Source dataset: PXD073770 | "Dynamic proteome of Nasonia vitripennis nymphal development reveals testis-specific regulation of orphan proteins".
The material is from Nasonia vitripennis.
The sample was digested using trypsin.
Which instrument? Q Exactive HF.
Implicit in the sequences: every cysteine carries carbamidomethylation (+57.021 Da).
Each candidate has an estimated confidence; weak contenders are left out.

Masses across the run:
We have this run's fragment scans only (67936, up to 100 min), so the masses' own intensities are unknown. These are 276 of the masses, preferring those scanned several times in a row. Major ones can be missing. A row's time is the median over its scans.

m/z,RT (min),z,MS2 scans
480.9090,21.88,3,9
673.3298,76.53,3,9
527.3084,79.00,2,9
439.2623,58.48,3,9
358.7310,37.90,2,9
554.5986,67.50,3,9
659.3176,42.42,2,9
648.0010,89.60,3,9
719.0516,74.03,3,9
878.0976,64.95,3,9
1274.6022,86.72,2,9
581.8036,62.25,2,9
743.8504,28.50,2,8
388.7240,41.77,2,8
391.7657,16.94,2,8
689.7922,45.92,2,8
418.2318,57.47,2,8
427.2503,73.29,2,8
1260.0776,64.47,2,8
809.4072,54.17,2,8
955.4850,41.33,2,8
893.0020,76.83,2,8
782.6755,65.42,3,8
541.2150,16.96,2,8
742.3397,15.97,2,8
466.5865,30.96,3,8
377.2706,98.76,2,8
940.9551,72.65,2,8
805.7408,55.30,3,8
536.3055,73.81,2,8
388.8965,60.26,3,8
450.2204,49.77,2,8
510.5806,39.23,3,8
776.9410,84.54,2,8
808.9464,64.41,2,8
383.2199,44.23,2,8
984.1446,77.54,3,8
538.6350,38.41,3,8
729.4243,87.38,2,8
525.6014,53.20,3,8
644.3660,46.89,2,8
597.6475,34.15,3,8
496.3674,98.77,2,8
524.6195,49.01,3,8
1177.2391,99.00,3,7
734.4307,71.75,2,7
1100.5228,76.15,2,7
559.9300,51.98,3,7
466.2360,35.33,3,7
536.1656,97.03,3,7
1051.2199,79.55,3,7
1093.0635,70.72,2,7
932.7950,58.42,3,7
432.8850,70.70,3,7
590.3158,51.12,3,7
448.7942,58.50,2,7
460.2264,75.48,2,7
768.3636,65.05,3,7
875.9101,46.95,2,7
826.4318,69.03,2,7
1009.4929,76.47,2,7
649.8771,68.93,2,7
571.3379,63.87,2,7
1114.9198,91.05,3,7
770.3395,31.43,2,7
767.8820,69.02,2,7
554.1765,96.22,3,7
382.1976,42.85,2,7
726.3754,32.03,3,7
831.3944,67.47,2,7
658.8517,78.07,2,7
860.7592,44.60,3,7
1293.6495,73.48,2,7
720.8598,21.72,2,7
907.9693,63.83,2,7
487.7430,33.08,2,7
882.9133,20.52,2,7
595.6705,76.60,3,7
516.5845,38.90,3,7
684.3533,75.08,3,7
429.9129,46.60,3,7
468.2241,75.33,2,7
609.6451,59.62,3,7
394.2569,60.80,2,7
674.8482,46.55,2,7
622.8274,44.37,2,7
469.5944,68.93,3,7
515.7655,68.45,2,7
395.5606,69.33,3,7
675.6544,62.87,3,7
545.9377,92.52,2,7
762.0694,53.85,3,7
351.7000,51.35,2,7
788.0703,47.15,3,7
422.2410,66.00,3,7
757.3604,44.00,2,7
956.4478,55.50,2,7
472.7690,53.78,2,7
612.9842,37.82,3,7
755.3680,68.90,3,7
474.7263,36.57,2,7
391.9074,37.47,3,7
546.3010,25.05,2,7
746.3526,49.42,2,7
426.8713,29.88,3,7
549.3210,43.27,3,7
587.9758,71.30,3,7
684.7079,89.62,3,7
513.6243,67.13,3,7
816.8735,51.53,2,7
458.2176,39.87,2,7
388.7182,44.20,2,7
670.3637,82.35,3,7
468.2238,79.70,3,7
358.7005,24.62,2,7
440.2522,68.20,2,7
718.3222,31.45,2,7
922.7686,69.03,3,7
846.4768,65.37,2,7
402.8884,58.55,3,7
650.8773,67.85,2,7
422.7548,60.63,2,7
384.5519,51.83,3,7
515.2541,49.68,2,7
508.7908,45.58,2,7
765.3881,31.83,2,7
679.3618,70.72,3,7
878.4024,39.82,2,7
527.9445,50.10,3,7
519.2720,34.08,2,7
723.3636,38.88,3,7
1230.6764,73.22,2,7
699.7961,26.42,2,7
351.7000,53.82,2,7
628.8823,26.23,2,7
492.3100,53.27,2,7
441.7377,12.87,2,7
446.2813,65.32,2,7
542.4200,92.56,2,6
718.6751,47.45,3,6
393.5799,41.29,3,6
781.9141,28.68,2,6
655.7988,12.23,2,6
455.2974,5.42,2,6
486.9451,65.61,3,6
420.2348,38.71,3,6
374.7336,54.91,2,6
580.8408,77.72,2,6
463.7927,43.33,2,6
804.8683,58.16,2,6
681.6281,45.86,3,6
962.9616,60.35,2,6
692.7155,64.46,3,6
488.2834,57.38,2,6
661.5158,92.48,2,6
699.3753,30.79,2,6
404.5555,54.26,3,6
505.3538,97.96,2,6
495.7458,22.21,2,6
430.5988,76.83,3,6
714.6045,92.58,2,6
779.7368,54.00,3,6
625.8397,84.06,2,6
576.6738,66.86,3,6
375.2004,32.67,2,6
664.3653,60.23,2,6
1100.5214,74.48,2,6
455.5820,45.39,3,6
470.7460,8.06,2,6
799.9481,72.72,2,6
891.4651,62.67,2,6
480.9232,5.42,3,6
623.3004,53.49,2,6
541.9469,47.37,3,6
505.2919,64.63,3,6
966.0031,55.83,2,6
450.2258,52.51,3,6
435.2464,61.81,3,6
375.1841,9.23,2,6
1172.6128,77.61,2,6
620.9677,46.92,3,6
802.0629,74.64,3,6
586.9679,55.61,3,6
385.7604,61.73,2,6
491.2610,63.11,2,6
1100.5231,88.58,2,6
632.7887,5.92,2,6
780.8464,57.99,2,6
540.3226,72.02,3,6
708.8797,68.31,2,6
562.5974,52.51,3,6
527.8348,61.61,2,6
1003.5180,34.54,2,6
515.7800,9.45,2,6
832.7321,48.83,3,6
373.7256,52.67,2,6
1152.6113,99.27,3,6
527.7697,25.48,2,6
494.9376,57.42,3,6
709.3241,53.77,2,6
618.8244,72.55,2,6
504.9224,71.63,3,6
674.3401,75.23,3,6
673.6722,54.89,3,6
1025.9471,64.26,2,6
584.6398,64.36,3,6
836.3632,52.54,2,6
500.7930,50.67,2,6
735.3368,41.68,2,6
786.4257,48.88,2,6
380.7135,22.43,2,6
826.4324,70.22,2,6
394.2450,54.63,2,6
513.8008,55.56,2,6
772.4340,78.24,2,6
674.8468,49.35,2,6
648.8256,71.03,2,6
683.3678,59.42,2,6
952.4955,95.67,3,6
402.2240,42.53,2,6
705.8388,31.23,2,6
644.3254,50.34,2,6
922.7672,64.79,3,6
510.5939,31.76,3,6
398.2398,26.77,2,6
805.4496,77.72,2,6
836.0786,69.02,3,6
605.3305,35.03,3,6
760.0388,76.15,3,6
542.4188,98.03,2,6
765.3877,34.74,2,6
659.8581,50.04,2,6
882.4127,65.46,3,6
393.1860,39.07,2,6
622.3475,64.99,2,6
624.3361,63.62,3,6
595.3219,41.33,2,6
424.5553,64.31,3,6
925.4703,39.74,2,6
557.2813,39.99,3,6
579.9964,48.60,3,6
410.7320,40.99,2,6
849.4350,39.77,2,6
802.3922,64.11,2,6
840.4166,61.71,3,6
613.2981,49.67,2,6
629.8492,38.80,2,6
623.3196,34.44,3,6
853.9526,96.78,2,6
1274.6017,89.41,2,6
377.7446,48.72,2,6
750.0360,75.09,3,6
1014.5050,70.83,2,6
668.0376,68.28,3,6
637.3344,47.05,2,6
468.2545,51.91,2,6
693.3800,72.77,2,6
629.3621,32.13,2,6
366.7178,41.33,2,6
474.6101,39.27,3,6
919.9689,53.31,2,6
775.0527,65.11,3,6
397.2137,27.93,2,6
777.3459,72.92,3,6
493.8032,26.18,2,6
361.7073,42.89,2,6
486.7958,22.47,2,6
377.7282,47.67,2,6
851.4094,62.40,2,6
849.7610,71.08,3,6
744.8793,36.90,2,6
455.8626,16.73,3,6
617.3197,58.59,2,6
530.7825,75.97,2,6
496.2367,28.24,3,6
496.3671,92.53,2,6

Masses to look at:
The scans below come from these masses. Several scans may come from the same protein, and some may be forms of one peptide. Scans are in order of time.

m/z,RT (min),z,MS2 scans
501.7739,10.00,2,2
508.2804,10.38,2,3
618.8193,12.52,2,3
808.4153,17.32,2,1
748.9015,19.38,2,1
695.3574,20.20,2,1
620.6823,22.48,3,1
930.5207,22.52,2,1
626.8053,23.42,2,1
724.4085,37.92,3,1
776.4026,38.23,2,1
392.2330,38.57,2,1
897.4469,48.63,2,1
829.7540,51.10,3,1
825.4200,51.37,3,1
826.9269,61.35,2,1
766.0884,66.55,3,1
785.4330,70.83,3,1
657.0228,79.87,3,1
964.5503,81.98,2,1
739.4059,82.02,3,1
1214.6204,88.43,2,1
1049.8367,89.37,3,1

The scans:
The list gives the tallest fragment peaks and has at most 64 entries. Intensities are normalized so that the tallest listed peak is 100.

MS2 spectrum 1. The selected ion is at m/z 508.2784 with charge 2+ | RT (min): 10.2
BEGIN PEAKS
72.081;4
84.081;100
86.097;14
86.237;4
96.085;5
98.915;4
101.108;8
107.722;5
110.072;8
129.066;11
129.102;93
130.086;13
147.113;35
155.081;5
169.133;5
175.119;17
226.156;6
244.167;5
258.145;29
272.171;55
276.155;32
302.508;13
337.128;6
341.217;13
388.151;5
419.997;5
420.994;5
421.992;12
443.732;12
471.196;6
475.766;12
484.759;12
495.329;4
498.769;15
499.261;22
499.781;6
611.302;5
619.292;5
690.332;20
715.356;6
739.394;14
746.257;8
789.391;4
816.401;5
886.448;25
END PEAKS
Best hit: KPVAVEDEK selected as M+1
Match confidence: very high
Fragment assignments: V immonium = 72.081, K-NH3 immonium = 84.081, a1 = 101.108, y1-H2O = 129.102, y1-NH3 = 130.086, y1 = 147.113, b2 = 226.156, y2-H2O = 258.145, y2 = 276.155, y8++ = 443.732, b5 = 495.329, parent-H2O++ = 498.769, parent-NH3++ = 499.261, internal PVAVED = 611.302, y5 = 619.292, y6 = 690.332, b7 = 739.394, y7 = 789.391, y8 = 886.448

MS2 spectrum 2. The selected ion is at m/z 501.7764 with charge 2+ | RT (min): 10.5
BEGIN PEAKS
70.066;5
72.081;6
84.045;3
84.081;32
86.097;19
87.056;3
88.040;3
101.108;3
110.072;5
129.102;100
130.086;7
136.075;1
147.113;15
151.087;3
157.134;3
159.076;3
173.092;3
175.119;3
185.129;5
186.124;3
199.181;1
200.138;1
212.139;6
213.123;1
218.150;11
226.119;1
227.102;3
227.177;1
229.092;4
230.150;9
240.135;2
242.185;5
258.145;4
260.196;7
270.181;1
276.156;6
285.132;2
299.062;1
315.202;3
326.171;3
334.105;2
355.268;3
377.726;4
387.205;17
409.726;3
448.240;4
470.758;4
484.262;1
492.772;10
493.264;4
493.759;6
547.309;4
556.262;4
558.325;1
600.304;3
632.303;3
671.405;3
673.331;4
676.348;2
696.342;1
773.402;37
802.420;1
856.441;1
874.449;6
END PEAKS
Best hit: KTPEVTEAK
Match confidence: very high
Fragment assignments: P immonium = 70.066, V immonium = 72.081, E-H2O immonium = 84.045, K-NH3 immonium = 84.081, a1 = 101.108, y1-H2O = 129.102, y1-NH3 = 130.086, y1 = 147.113, y2-H2O = 200.138, b2-H2O = 212.139, b2-NH3 = 213.123, y2 = 218.150, b2 = 230.150, internal PEV = 326.171, y7++ = 387.205, y4 = 448.240, parent-H2O++ = 492.772, parent-NH3++ = 493.264, y5 = 547.309, internal PEVTE = 556.262, y6 = 676.348, y7 = 773.402, b8 = 856.441, y8 = 874.449

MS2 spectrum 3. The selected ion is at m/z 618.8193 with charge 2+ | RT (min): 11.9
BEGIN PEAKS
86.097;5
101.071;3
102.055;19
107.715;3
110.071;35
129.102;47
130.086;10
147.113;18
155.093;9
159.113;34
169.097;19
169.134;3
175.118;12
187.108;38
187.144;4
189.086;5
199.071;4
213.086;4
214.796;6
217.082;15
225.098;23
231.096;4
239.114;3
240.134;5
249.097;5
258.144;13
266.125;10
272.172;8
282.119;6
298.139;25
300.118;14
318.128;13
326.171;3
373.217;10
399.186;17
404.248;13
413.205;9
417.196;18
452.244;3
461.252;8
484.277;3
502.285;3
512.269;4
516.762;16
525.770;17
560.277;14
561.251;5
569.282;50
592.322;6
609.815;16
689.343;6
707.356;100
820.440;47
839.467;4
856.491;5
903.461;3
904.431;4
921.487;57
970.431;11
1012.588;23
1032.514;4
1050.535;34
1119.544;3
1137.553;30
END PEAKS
Best hit: VSETISSEKEK
Match confidence: very high
Fragment assignments: L/I immonium = 86.097, E immonium = 102.055, y1-H2O = 129.102, y1-NH3 = 130.086, y1 = 147.113, a2 = 159.113, b2-H2O = 169.097, b2 = 187.108, internal SE-CO = 189.086, internal SE-H2O = 199.071, internal ET-H2O = 213.086, internal SE = 217.082, internal ET = 231.096, y2-H2O = 258.144, b3-H2O = 298.139, internal SET-H2O = 300.118, internal SET = 318.128, b4-H2O = 399.186, y3 = 404.248, b4 = 417.196, y8-H2O++ = 452.244, y8++ = 461.252, b5-H2O = 512.269, y9-H2O++ = 516.762, y9++ = 525.770, y10-H2O++ = 560.277, y10++ = 569.282, parent-H2O++ = 609.815, y6-H2O = 689.343, y6 = 707.356, y7 = 820.440, y8-H2O = 903.461, y8 = 921.487, y9-H2O = 1032.514, y9 = 1050.535, y10-H2O = 1119.544, y10 = 1137.553

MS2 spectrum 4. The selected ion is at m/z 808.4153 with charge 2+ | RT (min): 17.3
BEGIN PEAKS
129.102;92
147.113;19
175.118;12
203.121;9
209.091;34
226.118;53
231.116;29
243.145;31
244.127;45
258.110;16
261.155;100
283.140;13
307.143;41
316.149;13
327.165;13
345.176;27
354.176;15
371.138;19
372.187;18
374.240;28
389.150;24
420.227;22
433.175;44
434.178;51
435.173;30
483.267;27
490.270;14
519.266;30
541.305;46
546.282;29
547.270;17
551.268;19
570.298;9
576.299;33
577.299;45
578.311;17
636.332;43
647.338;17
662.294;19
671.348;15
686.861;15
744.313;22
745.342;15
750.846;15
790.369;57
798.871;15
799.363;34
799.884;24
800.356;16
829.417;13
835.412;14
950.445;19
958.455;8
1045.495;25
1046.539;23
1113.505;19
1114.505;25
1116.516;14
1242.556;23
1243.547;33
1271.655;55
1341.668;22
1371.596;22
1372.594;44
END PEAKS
Best hit: DKTPQGQTITPTSNK
Match confidence: very high
Fragment assignments: y1-H2O = 129.102, y1 = 147.113, b2-H2O = 226.118, y2-H2O = 243.145, b2 = 244.127, y2 = 261.155, internal PQG = 283.140, b3-H2O = 327.165, b3 = 345.176, y5 = 546.282, b5 = 570.298, y12++ = 636.332, y6 = 647.338, y13++ = 686.861, y10 = 1046.539, y12 = 1271.655

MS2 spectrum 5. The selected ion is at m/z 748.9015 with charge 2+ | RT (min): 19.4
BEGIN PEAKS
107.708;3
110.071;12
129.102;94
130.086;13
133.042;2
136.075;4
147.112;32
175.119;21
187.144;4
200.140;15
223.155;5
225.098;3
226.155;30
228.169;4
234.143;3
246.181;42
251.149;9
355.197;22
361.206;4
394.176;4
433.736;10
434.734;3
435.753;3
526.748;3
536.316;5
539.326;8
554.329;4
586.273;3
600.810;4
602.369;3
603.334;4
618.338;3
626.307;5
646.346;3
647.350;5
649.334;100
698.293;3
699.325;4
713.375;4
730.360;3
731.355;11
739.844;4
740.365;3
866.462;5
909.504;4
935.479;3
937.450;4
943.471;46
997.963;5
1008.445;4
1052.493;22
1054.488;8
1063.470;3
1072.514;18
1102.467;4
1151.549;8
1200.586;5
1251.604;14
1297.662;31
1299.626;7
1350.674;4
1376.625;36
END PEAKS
Best hit: AKPKEPQDEIDVK
Match confidence: very high
Fragment assignments: y1-H2O = 129.102, y1-NH3 = 130.086, y1 = 147.112, b2 = 200.140, internal KP = 226.155, y2-H2O = 228.169, y2 = 246.181, internal PKE = 355.197, y3 = 361.206, b5-H2O = 536.316, b5 = 554.329, y10++ = 600.810, y5 = 603.334, b11++ = 626.307, y11++ = 649.334, internal PQDEID = 698.293, y12++ = 713.375, y8 = 943.471, y9 = 1072.514, y11 = 1297.662, b12 = 1350.674

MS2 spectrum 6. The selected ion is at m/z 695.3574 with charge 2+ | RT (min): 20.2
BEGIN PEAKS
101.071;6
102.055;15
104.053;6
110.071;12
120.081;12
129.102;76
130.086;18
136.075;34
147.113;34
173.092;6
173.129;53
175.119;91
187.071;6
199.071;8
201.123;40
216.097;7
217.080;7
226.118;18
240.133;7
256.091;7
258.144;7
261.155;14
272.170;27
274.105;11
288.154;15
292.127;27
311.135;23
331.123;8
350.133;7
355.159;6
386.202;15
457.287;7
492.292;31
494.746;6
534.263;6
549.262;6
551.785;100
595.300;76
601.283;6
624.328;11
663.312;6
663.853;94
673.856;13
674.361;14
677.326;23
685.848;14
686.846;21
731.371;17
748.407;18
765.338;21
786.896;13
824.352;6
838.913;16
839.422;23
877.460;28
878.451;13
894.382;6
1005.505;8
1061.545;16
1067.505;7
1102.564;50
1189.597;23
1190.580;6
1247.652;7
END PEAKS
Best hit: SISPQEYQGKPR
Match confidence: very high
Fragment assignments: Q immonium = 101.071, E immonium = 102.055, Y immonium = 136.075, a2 = 173.129, y1 = 175.119, b2 = 201.123, internal PQ = 226.118, y2 = 272.170, b3 = 288.154, internal YQ = 292.127, internal PQE = 355.159, y4 = 457.287, y8-NH3++ = 494.746, y9++ = 551.785, y10++ = 595.300, parent-NH3++ = 686.846, y6-NH3 = 731.371, y6 = 748.407, y7 = 877.460, y8 = 1005.505, y9 = 1102.564, y10 = 1189.597

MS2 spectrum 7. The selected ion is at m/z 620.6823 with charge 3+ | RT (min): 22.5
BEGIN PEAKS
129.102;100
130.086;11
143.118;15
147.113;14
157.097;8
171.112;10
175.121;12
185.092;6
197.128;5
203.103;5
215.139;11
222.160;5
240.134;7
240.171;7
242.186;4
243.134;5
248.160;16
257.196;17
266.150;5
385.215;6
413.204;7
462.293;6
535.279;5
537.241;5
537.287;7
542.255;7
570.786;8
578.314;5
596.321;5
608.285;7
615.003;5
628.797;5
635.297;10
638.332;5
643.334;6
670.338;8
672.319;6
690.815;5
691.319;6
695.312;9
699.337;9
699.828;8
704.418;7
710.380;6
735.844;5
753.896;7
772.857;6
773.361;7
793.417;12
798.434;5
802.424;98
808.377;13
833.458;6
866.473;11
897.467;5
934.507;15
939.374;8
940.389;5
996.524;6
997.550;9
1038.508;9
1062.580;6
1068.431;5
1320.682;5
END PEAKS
Best hit: KKPSVEEKTEEITITK
Match confidence: very high
Fragment assignments: b2++ = 129.102, y1-NH3 = 130.086, y1 = 147.113, internal PS-CO = 157.097, internal PS = 185.092, internal IT-H2O = 197.128, internal IT = 215.139, b2-NH3 = 240.171, internal EI = 243.134, y2 = 248.160, b2 = 257.196, internal PSVE = 413.204, y4 = 462.293, y10++ = 596.321, parent-NH3+++ = 615.003, b11++ = 643.334, internal PSVEEK = 670.338, y6 = 704.418, y12++ = 710.380, y13++ = 753.896, y14-H2O++ = 793.417, b7 = 798.434, y14++ = 802.424, y7 = 833.458, y15++ = 866.473, y8 = 934.507, y11 = 1320.682

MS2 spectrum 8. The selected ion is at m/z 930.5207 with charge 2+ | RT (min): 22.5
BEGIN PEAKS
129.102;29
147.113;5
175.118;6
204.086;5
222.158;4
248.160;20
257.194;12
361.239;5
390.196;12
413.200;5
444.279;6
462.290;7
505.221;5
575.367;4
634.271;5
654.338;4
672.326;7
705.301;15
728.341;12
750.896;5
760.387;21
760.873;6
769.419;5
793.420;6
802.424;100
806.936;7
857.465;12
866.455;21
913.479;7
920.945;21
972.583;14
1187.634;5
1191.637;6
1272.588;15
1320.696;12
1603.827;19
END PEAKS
Same neutral mass as scan 7, in a different charge state and at about the same time. Recurring here: that scan's b2, y1, y2, y4, y11, y14++ and y15++.
Best hit: KKPSVEEKTEEITITK
Match confidence: very high
Fragment assignments: y1-H2O = 129.102, y1 = 147.113, y2 = 248.160, b2 = 257.194, y3 = 361.239, internal PSVE = 413.200, y4-H2O = 444.279, y4 = 462.290, y5 = 575.367, y14-H2O++ = 793.420, y14++ = 802.424, b14++ = 806.936, b15++ = 857.465, y15++ = 866.455, y10 = 1191.637, y11 = 1320.696, y14 = 1603.827

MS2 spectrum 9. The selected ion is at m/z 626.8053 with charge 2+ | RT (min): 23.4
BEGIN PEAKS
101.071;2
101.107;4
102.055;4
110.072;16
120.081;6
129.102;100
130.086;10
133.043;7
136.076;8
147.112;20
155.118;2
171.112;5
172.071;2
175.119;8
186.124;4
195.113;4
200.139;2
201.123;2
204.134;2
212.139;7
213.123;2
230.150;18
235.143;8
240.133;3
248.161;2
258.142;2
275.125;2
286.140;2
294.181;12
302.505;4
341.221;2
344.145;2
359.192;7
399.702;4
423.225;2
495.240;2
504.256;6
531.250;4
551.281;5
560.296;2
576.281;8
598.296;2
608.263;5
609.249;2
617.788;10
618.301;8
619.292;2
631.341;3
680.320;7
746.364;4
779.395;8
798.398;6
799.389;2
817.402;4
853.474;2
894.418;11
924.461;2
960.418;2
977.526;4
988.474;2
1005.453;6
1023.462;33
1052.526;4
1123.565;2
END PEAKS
Best hit: TKEDVEQEFK
Match confidence: very high
Fragment assignments: Q immonium = 101.071, K immonium = 101.107, E immonium = 102.055, F immonium = 120.081, y1-H2O = 129.102, y1-NH3 = 130.086, y1 = 147.112, b2-H2O = 212.139, b2-NH3 = 213.123, b2 = 230.150, y2 = 294.181, internal EDV = 344.145, b3 = 359.192, y3 = 423.225, y4 = 551.281, y9++ = 576.281, y5 = 680.320, y6 = 779.395, y7 = 894.418, y8-H2O = 1005.453, y8 = 1023.462

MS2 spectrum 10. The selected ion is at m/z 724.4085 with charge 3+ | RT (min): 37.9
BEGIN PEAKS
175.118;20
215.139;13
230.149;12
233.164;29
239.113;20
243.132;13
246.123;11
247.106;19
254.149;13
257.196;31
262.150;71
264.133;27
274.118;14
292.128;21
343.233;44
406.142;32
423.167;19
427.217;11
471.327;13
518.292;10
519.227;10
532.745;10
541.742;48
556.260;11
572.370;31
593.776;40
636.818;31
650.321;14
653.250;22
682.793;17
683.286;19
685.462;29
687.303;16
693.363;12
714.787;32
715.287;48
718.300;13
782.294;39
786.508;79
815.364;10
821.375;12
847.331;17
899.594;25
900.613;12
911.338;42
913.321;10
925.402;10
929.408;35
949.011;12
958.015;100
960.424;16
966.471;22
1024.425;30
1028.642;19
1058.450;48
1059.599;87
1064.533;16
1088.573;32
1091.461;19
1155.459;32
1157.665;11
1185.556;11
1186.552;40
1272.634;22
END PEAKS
Best hit: KKPSLEETTEEITITKPVK
Match confidence: very high
Fragment assignments: b2 = 257.196, y3 = 343.233, internal PSLE = 427.217, y4 = 471.327, internal PSLEE = 556.260, y5 = 572.370, b11++ = 636.818, y6 = 685.462, b12++ = 693.363, y7 = 786.508, y8 = 899.594, y17-H2O++ = 949.011, y17++ = 958.015, y9 = 1028.642, y10 = 1157.665, b11 = 1272.634

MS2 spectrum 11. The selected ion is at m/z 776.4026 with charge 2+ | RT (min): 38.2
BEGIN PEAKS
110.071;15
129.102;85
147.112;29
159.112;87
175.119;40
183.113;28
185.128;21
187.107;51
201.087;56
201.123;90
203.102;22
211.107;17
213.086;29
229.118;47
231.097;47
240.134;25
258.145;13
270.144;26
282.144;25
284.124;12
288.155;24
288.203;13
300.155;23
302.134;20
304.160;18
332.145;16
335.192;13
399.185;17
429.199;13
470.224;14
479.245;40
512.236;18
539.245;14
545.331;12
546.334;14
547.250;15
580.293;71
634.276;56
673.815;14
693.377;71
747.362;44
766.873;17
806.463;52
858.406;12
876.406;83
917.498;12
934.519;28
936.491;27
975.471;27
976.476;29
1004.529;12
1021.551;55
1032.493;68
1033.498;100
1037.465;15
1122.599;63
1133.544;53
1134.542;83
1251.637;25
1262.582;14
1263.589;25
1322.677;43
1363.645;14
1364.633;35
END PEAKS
Best hit: EVAETSQIITGSSTK selected as M+1
Match confidence: very high
Fragment assignments: y1-H2O = 129.102, y1 = 147.112, a2 = 201.123, b2-H2O = 211.107, b2 = 229.118, b3-H2O = 282.144, internal AET-H2O = 284.124, b3 = 300.155, internal AET = 302.134, y3 = 335.192, b4 = 429.199, y5 = 479.245, b5-H2O = 512.236, y6 = 580.293, y7 = 693.377, y8 = 806.463, y9-NH3 = 917.498, y9 = 934.519, y10-NH3 = 1004.529, y10 = 1021.551, y11 = 1122.599, y12 = 1251.637, y13 = 1322.677

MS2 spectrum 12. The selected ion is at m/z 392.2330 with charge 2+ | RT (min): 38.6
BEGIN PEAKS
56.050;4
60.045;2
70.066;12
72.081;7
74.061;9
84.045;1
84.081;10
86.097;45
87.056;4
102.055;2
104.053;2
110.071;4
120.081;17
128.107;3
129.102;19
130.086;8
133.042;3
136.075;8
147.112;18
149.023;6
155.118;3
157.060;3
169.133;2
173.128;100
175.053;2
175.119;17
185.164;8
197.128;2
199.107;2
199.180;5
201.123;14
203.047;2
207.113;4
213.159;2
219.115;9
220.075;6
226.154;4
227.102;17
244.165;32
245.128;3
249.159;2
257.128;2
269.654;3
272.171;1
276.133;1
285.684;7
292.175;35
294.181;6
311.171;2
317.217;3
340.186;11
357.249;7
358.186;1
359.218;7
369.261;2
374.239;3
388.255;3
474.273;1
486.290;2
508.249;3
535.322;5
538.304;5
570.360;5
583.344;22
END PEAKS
Best hit: SIPEIPK
Match confidence: low
Runners-up: SLPEIPK - low
Leucine and isoleucine cannot be told apart here.
Fragment assignments, taking the likeliest candidate: a1 = 60.045, P immonium = 70.066, E-H2O immonium = 84.045, K-NH3 immonium = 84.081, L/I immonium = 86.097, E immonium = 102.055, y1-H2O = 129.102, y1-NH3 = 130.086, y1 = 147.112, a2 = 173.128, internal PE-CO = 199.107, b2 = 201.123, y2-H2O = 226.154, internal PE = 227.102, y2 = 244.165, y5++ = 292.175, internal IPE = 340.186, y3 = 357.249, y4 = 486.290, y5 = 583.344

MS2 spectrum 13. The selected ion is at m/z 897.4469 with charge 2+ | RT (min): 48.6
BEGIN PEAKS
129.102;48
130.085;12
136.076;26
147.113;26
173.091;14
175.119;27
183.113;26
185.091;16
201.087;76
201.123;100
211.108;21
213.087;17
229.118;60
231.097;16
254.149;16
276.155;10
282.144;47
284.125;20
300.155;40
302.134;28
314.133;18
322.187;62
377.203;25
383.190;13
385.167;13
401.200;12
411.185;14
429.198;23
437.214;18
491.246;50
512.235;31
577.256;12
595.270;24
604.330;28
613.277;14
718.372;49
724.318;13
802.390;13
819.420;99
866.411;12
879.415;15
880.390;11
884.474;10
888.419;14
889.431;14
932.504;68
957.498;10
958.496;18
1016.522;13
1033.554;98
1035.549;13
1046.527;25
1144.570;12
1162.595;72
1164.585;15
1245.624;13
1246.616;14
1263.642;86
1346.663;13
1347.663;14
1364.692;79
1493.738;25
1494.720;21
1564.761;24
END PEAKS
Best hit: EVAETTETLTNLNTEK selected as M+1
Match confidence: very high
Fragment assignments: y1-H2O = 129.102, y1-NH3 = 130.085, y1 = 147.113, internal AE-CO = 173.091, internal AE = 201.087, a2 = 201.123, b2-H2O = 211.108, internal ET-H2O = 213.087, b2 = 229.118, internal ET = 231.097, y2 = 276.155, b3-H2O = 282.144, internal AET-H2O = 284.125, b3 = 300.155, internal AET = 302.134, y3 = 377.203, a4 = 401.200, b4-H2O = 411.185, b4 = 429.198, y4 = 491.246, b5-H2O = 512.235, y5 = 604.330, b6-H2O = 613.277, y6 = 718.372, y7-NH3 = 802.390, y7 = 819.420, y8 = 932.504, y9-NH3 = 1016.522, y9 = 1033.554, y10 = 1162.595, y11-H2O = 1245.624, y11-NH3 = 1246.616, y11 = 1263.642, y12-NH3 = 1347.663, y12 = 1364.692, y13 = 1493.738, y14 = 1564.761

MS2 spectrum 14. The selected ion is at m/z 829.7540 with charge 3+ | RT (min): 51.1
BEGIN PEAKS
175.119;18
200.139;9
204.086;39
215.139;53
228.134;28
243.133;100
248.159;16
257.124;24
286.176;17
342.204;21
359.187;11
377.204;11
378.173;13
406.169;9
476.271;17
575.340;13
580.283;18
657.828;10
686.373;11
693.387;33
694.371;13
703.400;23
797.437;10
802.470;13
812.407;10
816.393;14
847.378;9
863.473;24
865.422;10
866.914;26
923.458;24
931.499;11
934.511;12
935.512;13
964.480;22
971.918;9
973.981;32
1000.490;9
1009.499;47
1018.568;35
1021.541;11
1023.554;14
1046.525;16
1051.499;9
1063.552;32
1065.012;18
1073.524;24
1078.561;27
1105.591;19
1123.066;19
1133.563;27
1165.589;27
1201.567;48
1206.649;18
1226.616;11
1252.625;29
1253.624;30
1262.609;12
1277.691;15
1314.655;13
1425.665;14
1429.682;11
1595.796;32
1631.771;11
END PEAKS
Best hit: IEVQATLTTTDLPEKEEANEQK
Match confidence: very high
Fragment assignments: a2 = 215.139, b2 = 243.133, internal ATL = 286.176, b3 = 342.204, y11++ = 657.828, y14++ = 816.393, y7 = 847.378, y15++ = 866.914, y16++ = 923.458, y17++ = 973.981, y18-H2O++ = 1000.490, y18++ = 1009.499, y19-NH3++ = 1065.012, y19++ = 1073.524, y20++ = 1123.066, y10 = 1201.567, y11 = 1314.655, y12 = 1429.682, y14 = 1631.771

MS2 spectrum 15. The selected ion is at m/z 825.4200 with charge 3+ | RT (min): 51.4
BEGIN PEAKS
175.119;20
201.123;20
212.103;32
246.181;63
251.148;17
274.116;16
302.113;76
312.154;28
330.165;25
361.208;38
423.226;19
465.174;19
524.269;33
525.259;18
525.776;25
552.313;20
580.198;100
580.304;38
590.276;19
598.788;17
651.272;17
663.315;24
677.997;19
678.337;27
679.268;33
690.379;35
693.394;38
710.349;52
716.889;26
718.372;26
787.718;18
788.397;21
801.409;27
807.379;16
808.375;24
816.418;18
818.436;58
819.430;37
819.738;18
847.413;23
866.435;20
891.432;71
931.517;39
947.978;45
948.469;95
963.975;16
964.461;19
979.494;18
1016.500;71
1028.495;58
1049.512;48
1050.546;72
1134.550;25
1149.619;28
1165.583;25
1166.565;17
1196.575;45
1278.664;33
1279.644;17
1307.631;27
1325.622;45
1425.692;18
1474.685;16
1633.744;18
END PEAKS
Best hit: ISEIHLGTQAVEFTTEKNEAEK
Match confidence: very high
Fragment assignments: b2 = 201.123, internal IH = 251.148, b3-H2O = 312.154, b3 = 330.165, y9++ = 525.259, b10++ = 525.776, a5 = 552.313, b5 = 580.304, y5 = 590.276, y10++ = 598.788, y11++ = 663.315, b6 = 693.394, y6 = 718.372, y21+++ = 787.718, parent-NH3+++ = 819.738, y7 = 847.413, y16++ = 891.432, y17++ = 947.978, y8 = 948.469, y18++ = 1016.500, y9 = 1049.512, b10 = 1050.546, b11 = 1149.619, y10 = 1196.575, b12 = 1278.664, y11 = 1325.622

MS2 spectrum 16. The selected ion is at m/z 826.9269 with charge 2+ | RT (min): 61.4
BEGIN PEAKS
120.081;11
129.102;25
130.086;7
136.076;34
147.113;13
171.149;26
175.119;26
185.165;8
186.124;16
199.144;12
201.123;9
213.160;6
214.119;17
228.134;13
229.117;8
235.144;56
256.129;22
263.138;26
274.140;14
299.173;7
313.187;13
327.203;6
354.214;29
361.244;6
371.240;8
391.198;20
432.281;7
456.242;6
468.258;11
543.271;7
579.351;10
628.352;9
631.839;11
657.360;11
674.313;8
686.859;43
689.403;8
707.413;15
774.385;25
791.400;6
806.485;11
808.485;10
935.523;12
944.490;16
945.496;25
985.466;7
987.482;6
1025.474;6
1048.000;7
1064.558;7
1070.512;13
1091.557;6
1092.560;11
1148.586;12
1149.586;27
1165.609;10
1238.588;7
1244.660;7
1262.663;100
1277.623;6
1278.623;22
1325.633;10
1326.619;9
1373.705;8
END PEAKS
Best hit: YVQPTEEVQFATIK
Match confidence: very high
Fragment assignments: F immonium = 120.081, y1-H2O = 129.102, y1-NH3 = 130.086, Y immonium = 136.076, y1 = 147.113, internal EV-CO = 201.123, internal VQ = 228.134, internal EV = 229.117, a2 = 235.144, b2 = 263.138, y3 = 361.244, b3 = 391.198, y4 = 432.281, y8++ = 468.258, y5 = 579.351, y11++ = 631.839, y12-H2O++ = 686.859, y6-H2O = 689.403, y6 = 707.413, y7 = 806.485, y8 = 935.523, y9 = 1064.558, y10-NH3 = 1148.586, y10 = 1165.609, y11-H2O = 1244.660, y11 = 1262.663, y12-NH3 = 1373.705
Probable second peptide in the scan: VVNAPIFHVNSDDPEAVMHVCK (3+, m/z 826.73): b2 = 199.144, b3 = 313.187, y4 = 543.271, y5 = 674.313, y9 = 1070.512

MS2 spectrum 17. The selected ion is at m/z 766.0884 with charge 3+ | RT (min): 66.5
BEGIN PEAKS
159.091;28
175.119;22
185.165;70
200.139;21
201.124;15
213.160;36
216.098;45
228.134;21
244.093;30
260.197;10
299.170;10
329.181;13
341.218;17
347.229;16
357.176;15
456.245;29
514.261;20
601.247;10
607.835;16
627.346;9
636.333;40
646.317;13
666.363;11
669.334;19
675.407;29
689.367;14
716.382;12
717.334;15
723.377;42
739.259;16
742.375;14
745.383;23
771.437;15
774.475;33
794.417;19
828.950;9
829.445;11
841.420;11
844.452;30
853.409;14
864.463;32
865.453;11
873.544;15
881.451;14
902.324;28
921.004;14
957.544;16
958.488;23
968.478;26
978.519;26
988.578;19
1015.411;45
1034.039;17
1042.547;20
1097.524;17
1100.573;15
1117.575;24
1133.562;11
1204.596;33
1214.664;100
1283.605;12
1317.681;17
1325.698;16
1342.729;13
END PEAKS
Best hit: LVQDIADAKQPEDVVTNISLK
Match confidence: very high
Fragment assignments: a2 = 185.165, internal AK = 200.139, internal VT = 201.124, b2 = 213.160, internal VQ = 228.134, internal QD = 244.093, y2 = 260.197, b3 = 341.218, y3 = 347.229, internal QDI = 357.176, b4 = 456.245, y11++ = 607.835, y6 = 675.407, y14++ = 771.437, y7 = 774.475, y15++ = 828.950, y15++ isotope = 829.445, y16++ = 864.463, y8 = 873.544, y17++ = 921.004, y18++ = 978.519, y9 = 988.578, y19-NH3++ = 1034.039, y19++ = 1042.547, y10-NH3 = 1100.573, y11 = 1214.664, y12-NH3 = 1325.698, y12 = 1342.729
Probable second peptide in the scan: SQLSCIVVDNIER (2+, m/z 766.89): y1 = 175.119, b2 = 216.098, b3 = 329.181, y5 = 646.317, y6 = 745.383, y7 = 844.452, y8 = 957.544, y9 = 1117.575, y10 = 1204.596, y11 = 1317.681

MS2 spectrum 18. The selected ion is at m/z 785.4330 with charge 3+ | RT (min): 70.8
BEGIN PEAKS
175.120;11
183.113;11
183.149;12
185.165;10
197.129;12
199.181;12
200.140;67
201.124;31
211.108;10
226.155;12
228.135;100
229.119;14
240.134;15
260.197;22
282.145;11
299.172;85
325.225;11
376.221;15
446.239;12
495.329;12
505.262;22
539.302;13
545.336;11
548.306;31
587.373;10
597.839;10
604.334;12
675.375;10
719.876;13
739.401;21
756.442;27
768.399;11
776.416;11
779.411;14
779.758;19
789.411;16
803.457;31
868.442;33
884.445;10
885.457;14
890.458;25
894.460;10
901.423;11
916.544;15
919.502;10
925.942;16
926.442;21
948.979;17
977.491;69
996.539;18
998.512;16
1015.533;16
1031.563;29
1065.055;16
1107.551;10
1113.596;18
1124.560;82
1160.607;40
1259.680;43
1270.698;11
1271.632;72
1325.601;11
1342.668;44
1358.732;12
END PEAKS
Best hit: KPVAVEDEKVVEDITDEVVIK
Match confidence: high
Fragment assignments: b2 = 226.155, y2 = 260.197, b3 = 325.225, b5 = 495.329, b10-H2O++ = 539.302, b10++ = 548.306, y5 = 587.373, b11++ = 597.839, b13++ = 719.876, b7 = 739.401, b14++ = 776.416, parent-NH3+++ = 779.758, y7 = 803.457, b8 = 868.442, b16++ = 884.445, y8 = 916.544, b17++ = 948.979, b9 = 996.539, b18++ = 998.512, y18++ = 1015.533, y9 = 1031.563, y19++ = 1065.055, y20++ = 1113.596, y10 = 1160.607, y11 = 1259.680, y12 = 1358.732

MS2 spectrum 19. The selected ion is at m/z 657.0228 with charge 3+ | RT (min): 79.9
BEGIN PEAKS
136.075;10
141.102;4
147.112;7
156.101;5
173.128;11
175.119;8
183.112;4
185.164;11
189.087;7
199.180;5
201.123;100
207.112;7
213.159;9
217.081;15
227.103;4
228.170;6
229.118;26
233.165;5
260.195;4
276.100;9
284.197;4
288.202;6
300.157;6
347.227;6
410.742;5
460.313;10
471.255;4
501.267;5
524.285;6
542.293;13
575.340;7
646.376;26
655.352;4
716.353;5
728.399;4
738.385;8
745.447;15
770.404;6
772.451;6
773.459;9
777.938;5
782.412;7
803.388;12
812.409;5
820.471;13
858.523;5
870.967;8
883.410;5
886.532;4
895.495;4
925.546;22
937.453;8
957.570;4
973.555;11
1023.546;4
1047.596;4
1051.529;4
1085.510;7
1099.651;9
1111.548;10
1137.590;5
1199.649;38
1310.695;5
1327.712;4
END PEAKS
Best hit: DIADVKQPEDLVADISLK
Match confidence: very high
Fragment assignments: y1 = 147.112, internal LV-CO = 185.164, a2 = 201.123, internal LV = 213.159, internal PE = 227.103, internal VK = 228.170, b2 = 229.118, y2 = 260.195, internal LVA = 284.197, b3 = 300.157, y3 = 347.227, y4 = 460.313, internal DVKQ = 471.255, y5 = 575.340, y6 = 646.376, y12-H2O++ = 655.352, y13++ = 728.399, y7 = 745.447, b7 = 770.404, y14++ = 777.938, y8 = 858.523, y16++ = 870.967, y9 = 973.555, y11 = 1199.649, y12-NH3 = 1310.695, y12 = 1327.712

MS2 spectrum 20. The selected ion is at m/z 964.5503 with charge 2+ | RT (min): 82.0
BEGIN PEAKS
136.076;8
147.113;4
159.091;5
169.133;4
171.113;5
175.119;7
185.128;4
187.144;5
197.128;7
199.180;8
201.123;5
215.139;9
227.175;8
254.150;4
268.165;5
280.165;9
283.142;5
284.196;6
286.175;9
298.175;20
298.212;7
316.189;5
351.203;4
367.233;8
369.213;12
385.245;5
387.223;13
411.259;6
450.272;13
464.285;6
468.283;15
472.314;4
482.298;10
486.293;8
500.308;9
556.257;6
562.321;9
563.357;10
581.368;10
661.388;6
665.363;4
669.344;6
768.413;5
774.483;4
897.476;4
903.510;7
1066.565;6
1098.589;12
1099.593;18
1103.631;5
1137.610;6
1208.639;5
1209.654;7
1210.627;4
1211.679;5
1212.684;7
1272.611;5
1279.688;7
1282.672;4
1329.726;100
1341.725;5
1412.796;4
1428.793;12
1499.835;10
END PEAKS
Best hit: LTTIAVPESLEIVTASGVK
Match confidence: very high
Fragment assignments: y1 = 147.113, internal AV = 171.113, internal IA = 185.128, a2 = 187.144, b2-H2O = 197.128, internal SL = 201.123, b2 = 215.139, internal AVP = 268.165, internal IAV = 284.196, y3-NH3 = 286.175, b3-H2O = 298.175, b3 = 316.189, internal TIAV = 385.245, internal TTIA = 387.223, b4-H2O = 411.259, a5 = 472.314, b5-H2O = 482.298, b5 = 500.308, y6 = 562.321, b6-H2O = 581.368, y7 = 661.388, y13++ = 665.363, internal PESLEI = 669.344, y9 = 903.510, y11 = 1103.631, y13 = 1329.726, y14 = 1428.793, y15 = 1499.835

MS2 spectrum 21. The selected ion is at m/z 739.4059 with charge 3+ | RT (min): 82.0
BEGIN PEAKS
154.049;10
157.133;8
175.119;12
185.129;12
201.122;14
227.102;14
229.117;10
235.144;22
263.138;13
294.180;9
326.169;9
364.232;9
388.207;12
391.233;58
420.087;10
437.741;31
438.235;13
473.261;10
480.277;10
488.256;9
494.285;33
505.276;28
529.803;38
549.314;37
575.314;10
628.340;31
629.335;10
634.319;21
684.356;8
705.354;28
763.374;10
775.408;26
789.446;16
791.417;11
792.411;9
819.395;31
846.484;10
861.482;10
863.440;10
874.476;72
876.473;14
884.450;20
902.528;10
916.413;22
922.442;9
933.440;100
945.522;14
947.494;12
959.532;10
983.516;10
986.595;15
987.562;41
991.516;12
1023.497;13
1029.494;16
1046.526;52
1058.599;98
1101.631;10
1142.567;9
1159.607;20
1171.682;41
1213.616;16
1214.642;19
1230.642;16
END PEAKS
Best hit: LRGDEIAEVTEVLTLSNVQK selected as M+2
Match confidence: moderate
Fragment assignments: y5 = 575.314, b6 = 684.356, y7 = 789.446, b8 = 884.450, y8 = 902.528, b9 = 983.516, b11 = 1213.616

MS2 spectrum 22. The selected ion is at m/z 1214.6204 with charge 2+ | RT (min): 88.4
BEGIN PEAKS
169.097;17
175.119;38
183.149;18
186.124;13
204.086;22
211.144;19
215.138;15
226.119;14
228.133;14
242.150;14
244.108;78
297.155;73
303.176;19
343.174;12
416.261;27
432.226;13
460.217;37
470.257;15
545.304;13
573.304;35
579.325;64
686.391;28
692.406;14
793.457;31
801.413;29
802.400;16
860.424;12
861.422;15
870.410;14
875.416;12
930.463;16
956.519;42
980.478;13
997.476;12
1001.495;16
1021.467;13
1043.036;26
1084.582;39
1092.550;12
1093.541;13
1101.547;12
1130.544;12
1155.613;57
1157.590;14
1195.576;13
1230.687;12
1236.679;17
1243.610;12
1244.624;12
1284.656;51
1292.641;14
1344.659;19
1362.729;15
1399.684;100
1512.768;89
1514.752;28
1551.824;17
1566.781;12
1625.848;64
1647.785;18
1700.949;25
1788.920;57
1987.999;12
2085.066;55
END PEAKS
Best hit: GWVPAQYLLDEAQYTIYLQR selected as M+1
Match confidence: very high
Fragment assignments: internal PA = 169.097, y1 = 175.119, internal TI = 215.138, internal LQ = 242.150, b2 = 244.108, internal PAQ = 297.155, y2 = 303.176, b3 = 343.174, y3 = 416.261, internal PAQY = 460.217, internal PAQYL = 573.304, y4 = 579.325, internal PAQYLL = 686.391, y5 = 692.406, y6 = 793.457, y7 = 956.519, y17++ = 1043.036, y8 = 1084.582, y9 = 1155.613, y10 = 1284.656, y11 = 1399.684, y12 = 1512.768, y13 = 1625.848, y14 = 1788.920, y16 = 1987.999, y17 = 2085.066

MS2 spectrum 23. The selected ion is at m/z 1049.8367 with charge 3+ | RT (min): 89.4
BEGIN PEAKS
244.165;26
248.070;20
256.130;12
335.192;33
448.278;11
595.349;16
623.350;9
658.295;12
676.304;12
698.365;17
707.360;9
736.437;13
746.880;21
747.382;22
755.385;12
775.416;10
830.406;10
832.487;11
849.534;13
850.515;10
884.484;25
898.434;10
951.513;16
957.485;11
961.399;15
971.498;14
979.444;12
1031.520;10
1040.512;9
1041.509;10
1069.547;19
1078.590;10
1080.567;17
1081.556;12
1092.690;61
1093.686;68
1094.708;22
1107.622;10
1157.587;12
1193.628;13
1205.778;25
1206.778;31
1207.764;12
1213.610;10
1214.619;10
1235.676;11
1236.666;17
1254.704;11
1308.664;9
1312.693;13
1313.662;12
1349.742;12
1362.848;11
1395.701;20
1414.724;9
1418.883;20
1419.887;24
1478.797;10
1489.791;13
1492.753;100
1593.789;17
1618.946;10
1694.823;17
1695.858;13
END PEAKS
Best hit: SCVDTLMTAITMQTTPSDLEENLFISTK selected as M+1
Match confidence: high
Fragment assignments: b2 = 248.070, y3 = 335.192, y4 = 448.278, y5 = 595.349, b6-H2O = 658.295, b6 = 676.304, y12++ = 698.365, y13++ = 746.880, y13++ isotope = 747.382, y8 = 951.513, b9-H2O = 961.399, y9 = 1080.567, y10 = 1193.628, y11 = 1308.664, y12 = 1395.701, y13 = 1492.753, y14 = 1593.789, y15 = 1694.823

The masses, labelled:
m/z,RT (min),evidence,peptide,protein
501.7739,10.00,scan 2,KTPEVTEAK,Titin (A0A7M7QQV0)
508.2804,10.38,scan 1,KPVAVEDEK selected as M+1,Titin (A0A7M7QQV0)
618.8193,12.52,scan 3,VSETISSEKEK,Titin (A0A7M7QQV0)
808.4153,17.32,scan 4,DKTPQGQTITPTSNK,Titin (A0A7M7QQV0)
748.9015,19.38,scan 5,AKPKEPQDEIDVK,Titin (A0A7M7QQV0)
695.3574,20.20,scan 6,SISPQEYQGKPR,Titin (A0A7M7QQV0)
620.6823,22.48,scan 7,KKPSVEEKTEEITITK,Titin (A0A7M7QQV0)
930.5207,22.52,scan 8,KKPSVEEKTEEITITK,Titin (A0A7M7QQV0)
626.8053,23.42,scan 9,TKEDVEQEFK,Titin (A0A7M7QQV0)
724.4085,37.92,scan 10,KKPSLEETTEEITITKPVK,Titin (A0A7M7QQV0)
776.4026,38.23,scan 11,EVAETSQIITGSSTK selected as M+1,Titin (A0A7M7QQV0)
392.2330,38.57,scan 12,SIPEIPK (I or L uncertain),Titin (A0A7M7QQV0)
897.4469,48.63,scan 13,EVAETTETLTNLNTEK selected as M+1,Titin (A0A7M7QQV0)
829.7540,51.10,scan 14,IEVQATLTTTDLPEKEEANEQK,Titin (A0A7M7QQV0)
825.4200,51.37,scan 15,ISEIHLGTQAVEFTTEKNEAEK,Titin (A0A7M7QQV0)
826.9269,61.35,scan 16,YVQPTEEVQFATIK,Titin (A0A7M7QQV0)
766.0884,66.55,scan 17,LVQDIADAKQPEDVVTNISLK,Titin (A0A7M7QQV0)
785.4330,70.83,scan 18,KPVAVEDEKVVEDITDEVVIK,Titin (A0A7M7QQV0)
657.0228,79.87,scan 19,DIADVKQPEDLVADISLK,Titin (A0A7M7QQV0)
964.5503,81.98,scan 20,LTTIAVPESLEIVTASGVK,Titin (A0A7M7QQV0)
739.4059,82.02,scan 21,LRGDEIAEVTEVLTLSNVQK selected as M+2 (uncertain),"Titin (A0A7M7QQV0), if the peptide is right"
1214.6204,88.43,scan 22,GWVPAQYLLDEAQYTIYLQR selected as M+1,Titin (A0A7M7QQV0)
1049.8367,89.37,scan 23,SCVDTLMTAITMQTTPSDLEENLFISTK selected as M+1,Titin (A0A7M7QQV0)

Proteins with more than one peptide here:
- Scans 1, 2, 3, 4, 5, 6, 7, 8, 9, 10, 11, 12, 13, 14, 15, 16, 17, 18, 19, 20, 22 and 23: 21 peptides of Titin (A0A7M7QQV0). These scans cover residues 9886-9900, 9976-9986, 10077-10092, 10106-10133, 10866-10877, 11058-11072, 11344-11365, 11405-11423, 11710-11716, 16182-16203, 16701-16713, 16919-16932, 17251-17259, 17453-17471, 17509-17529, 17634-17651, 17696-17732, 18555-18564 and 18765-18784 of its 20151 residues. Scan 21 may belong here too.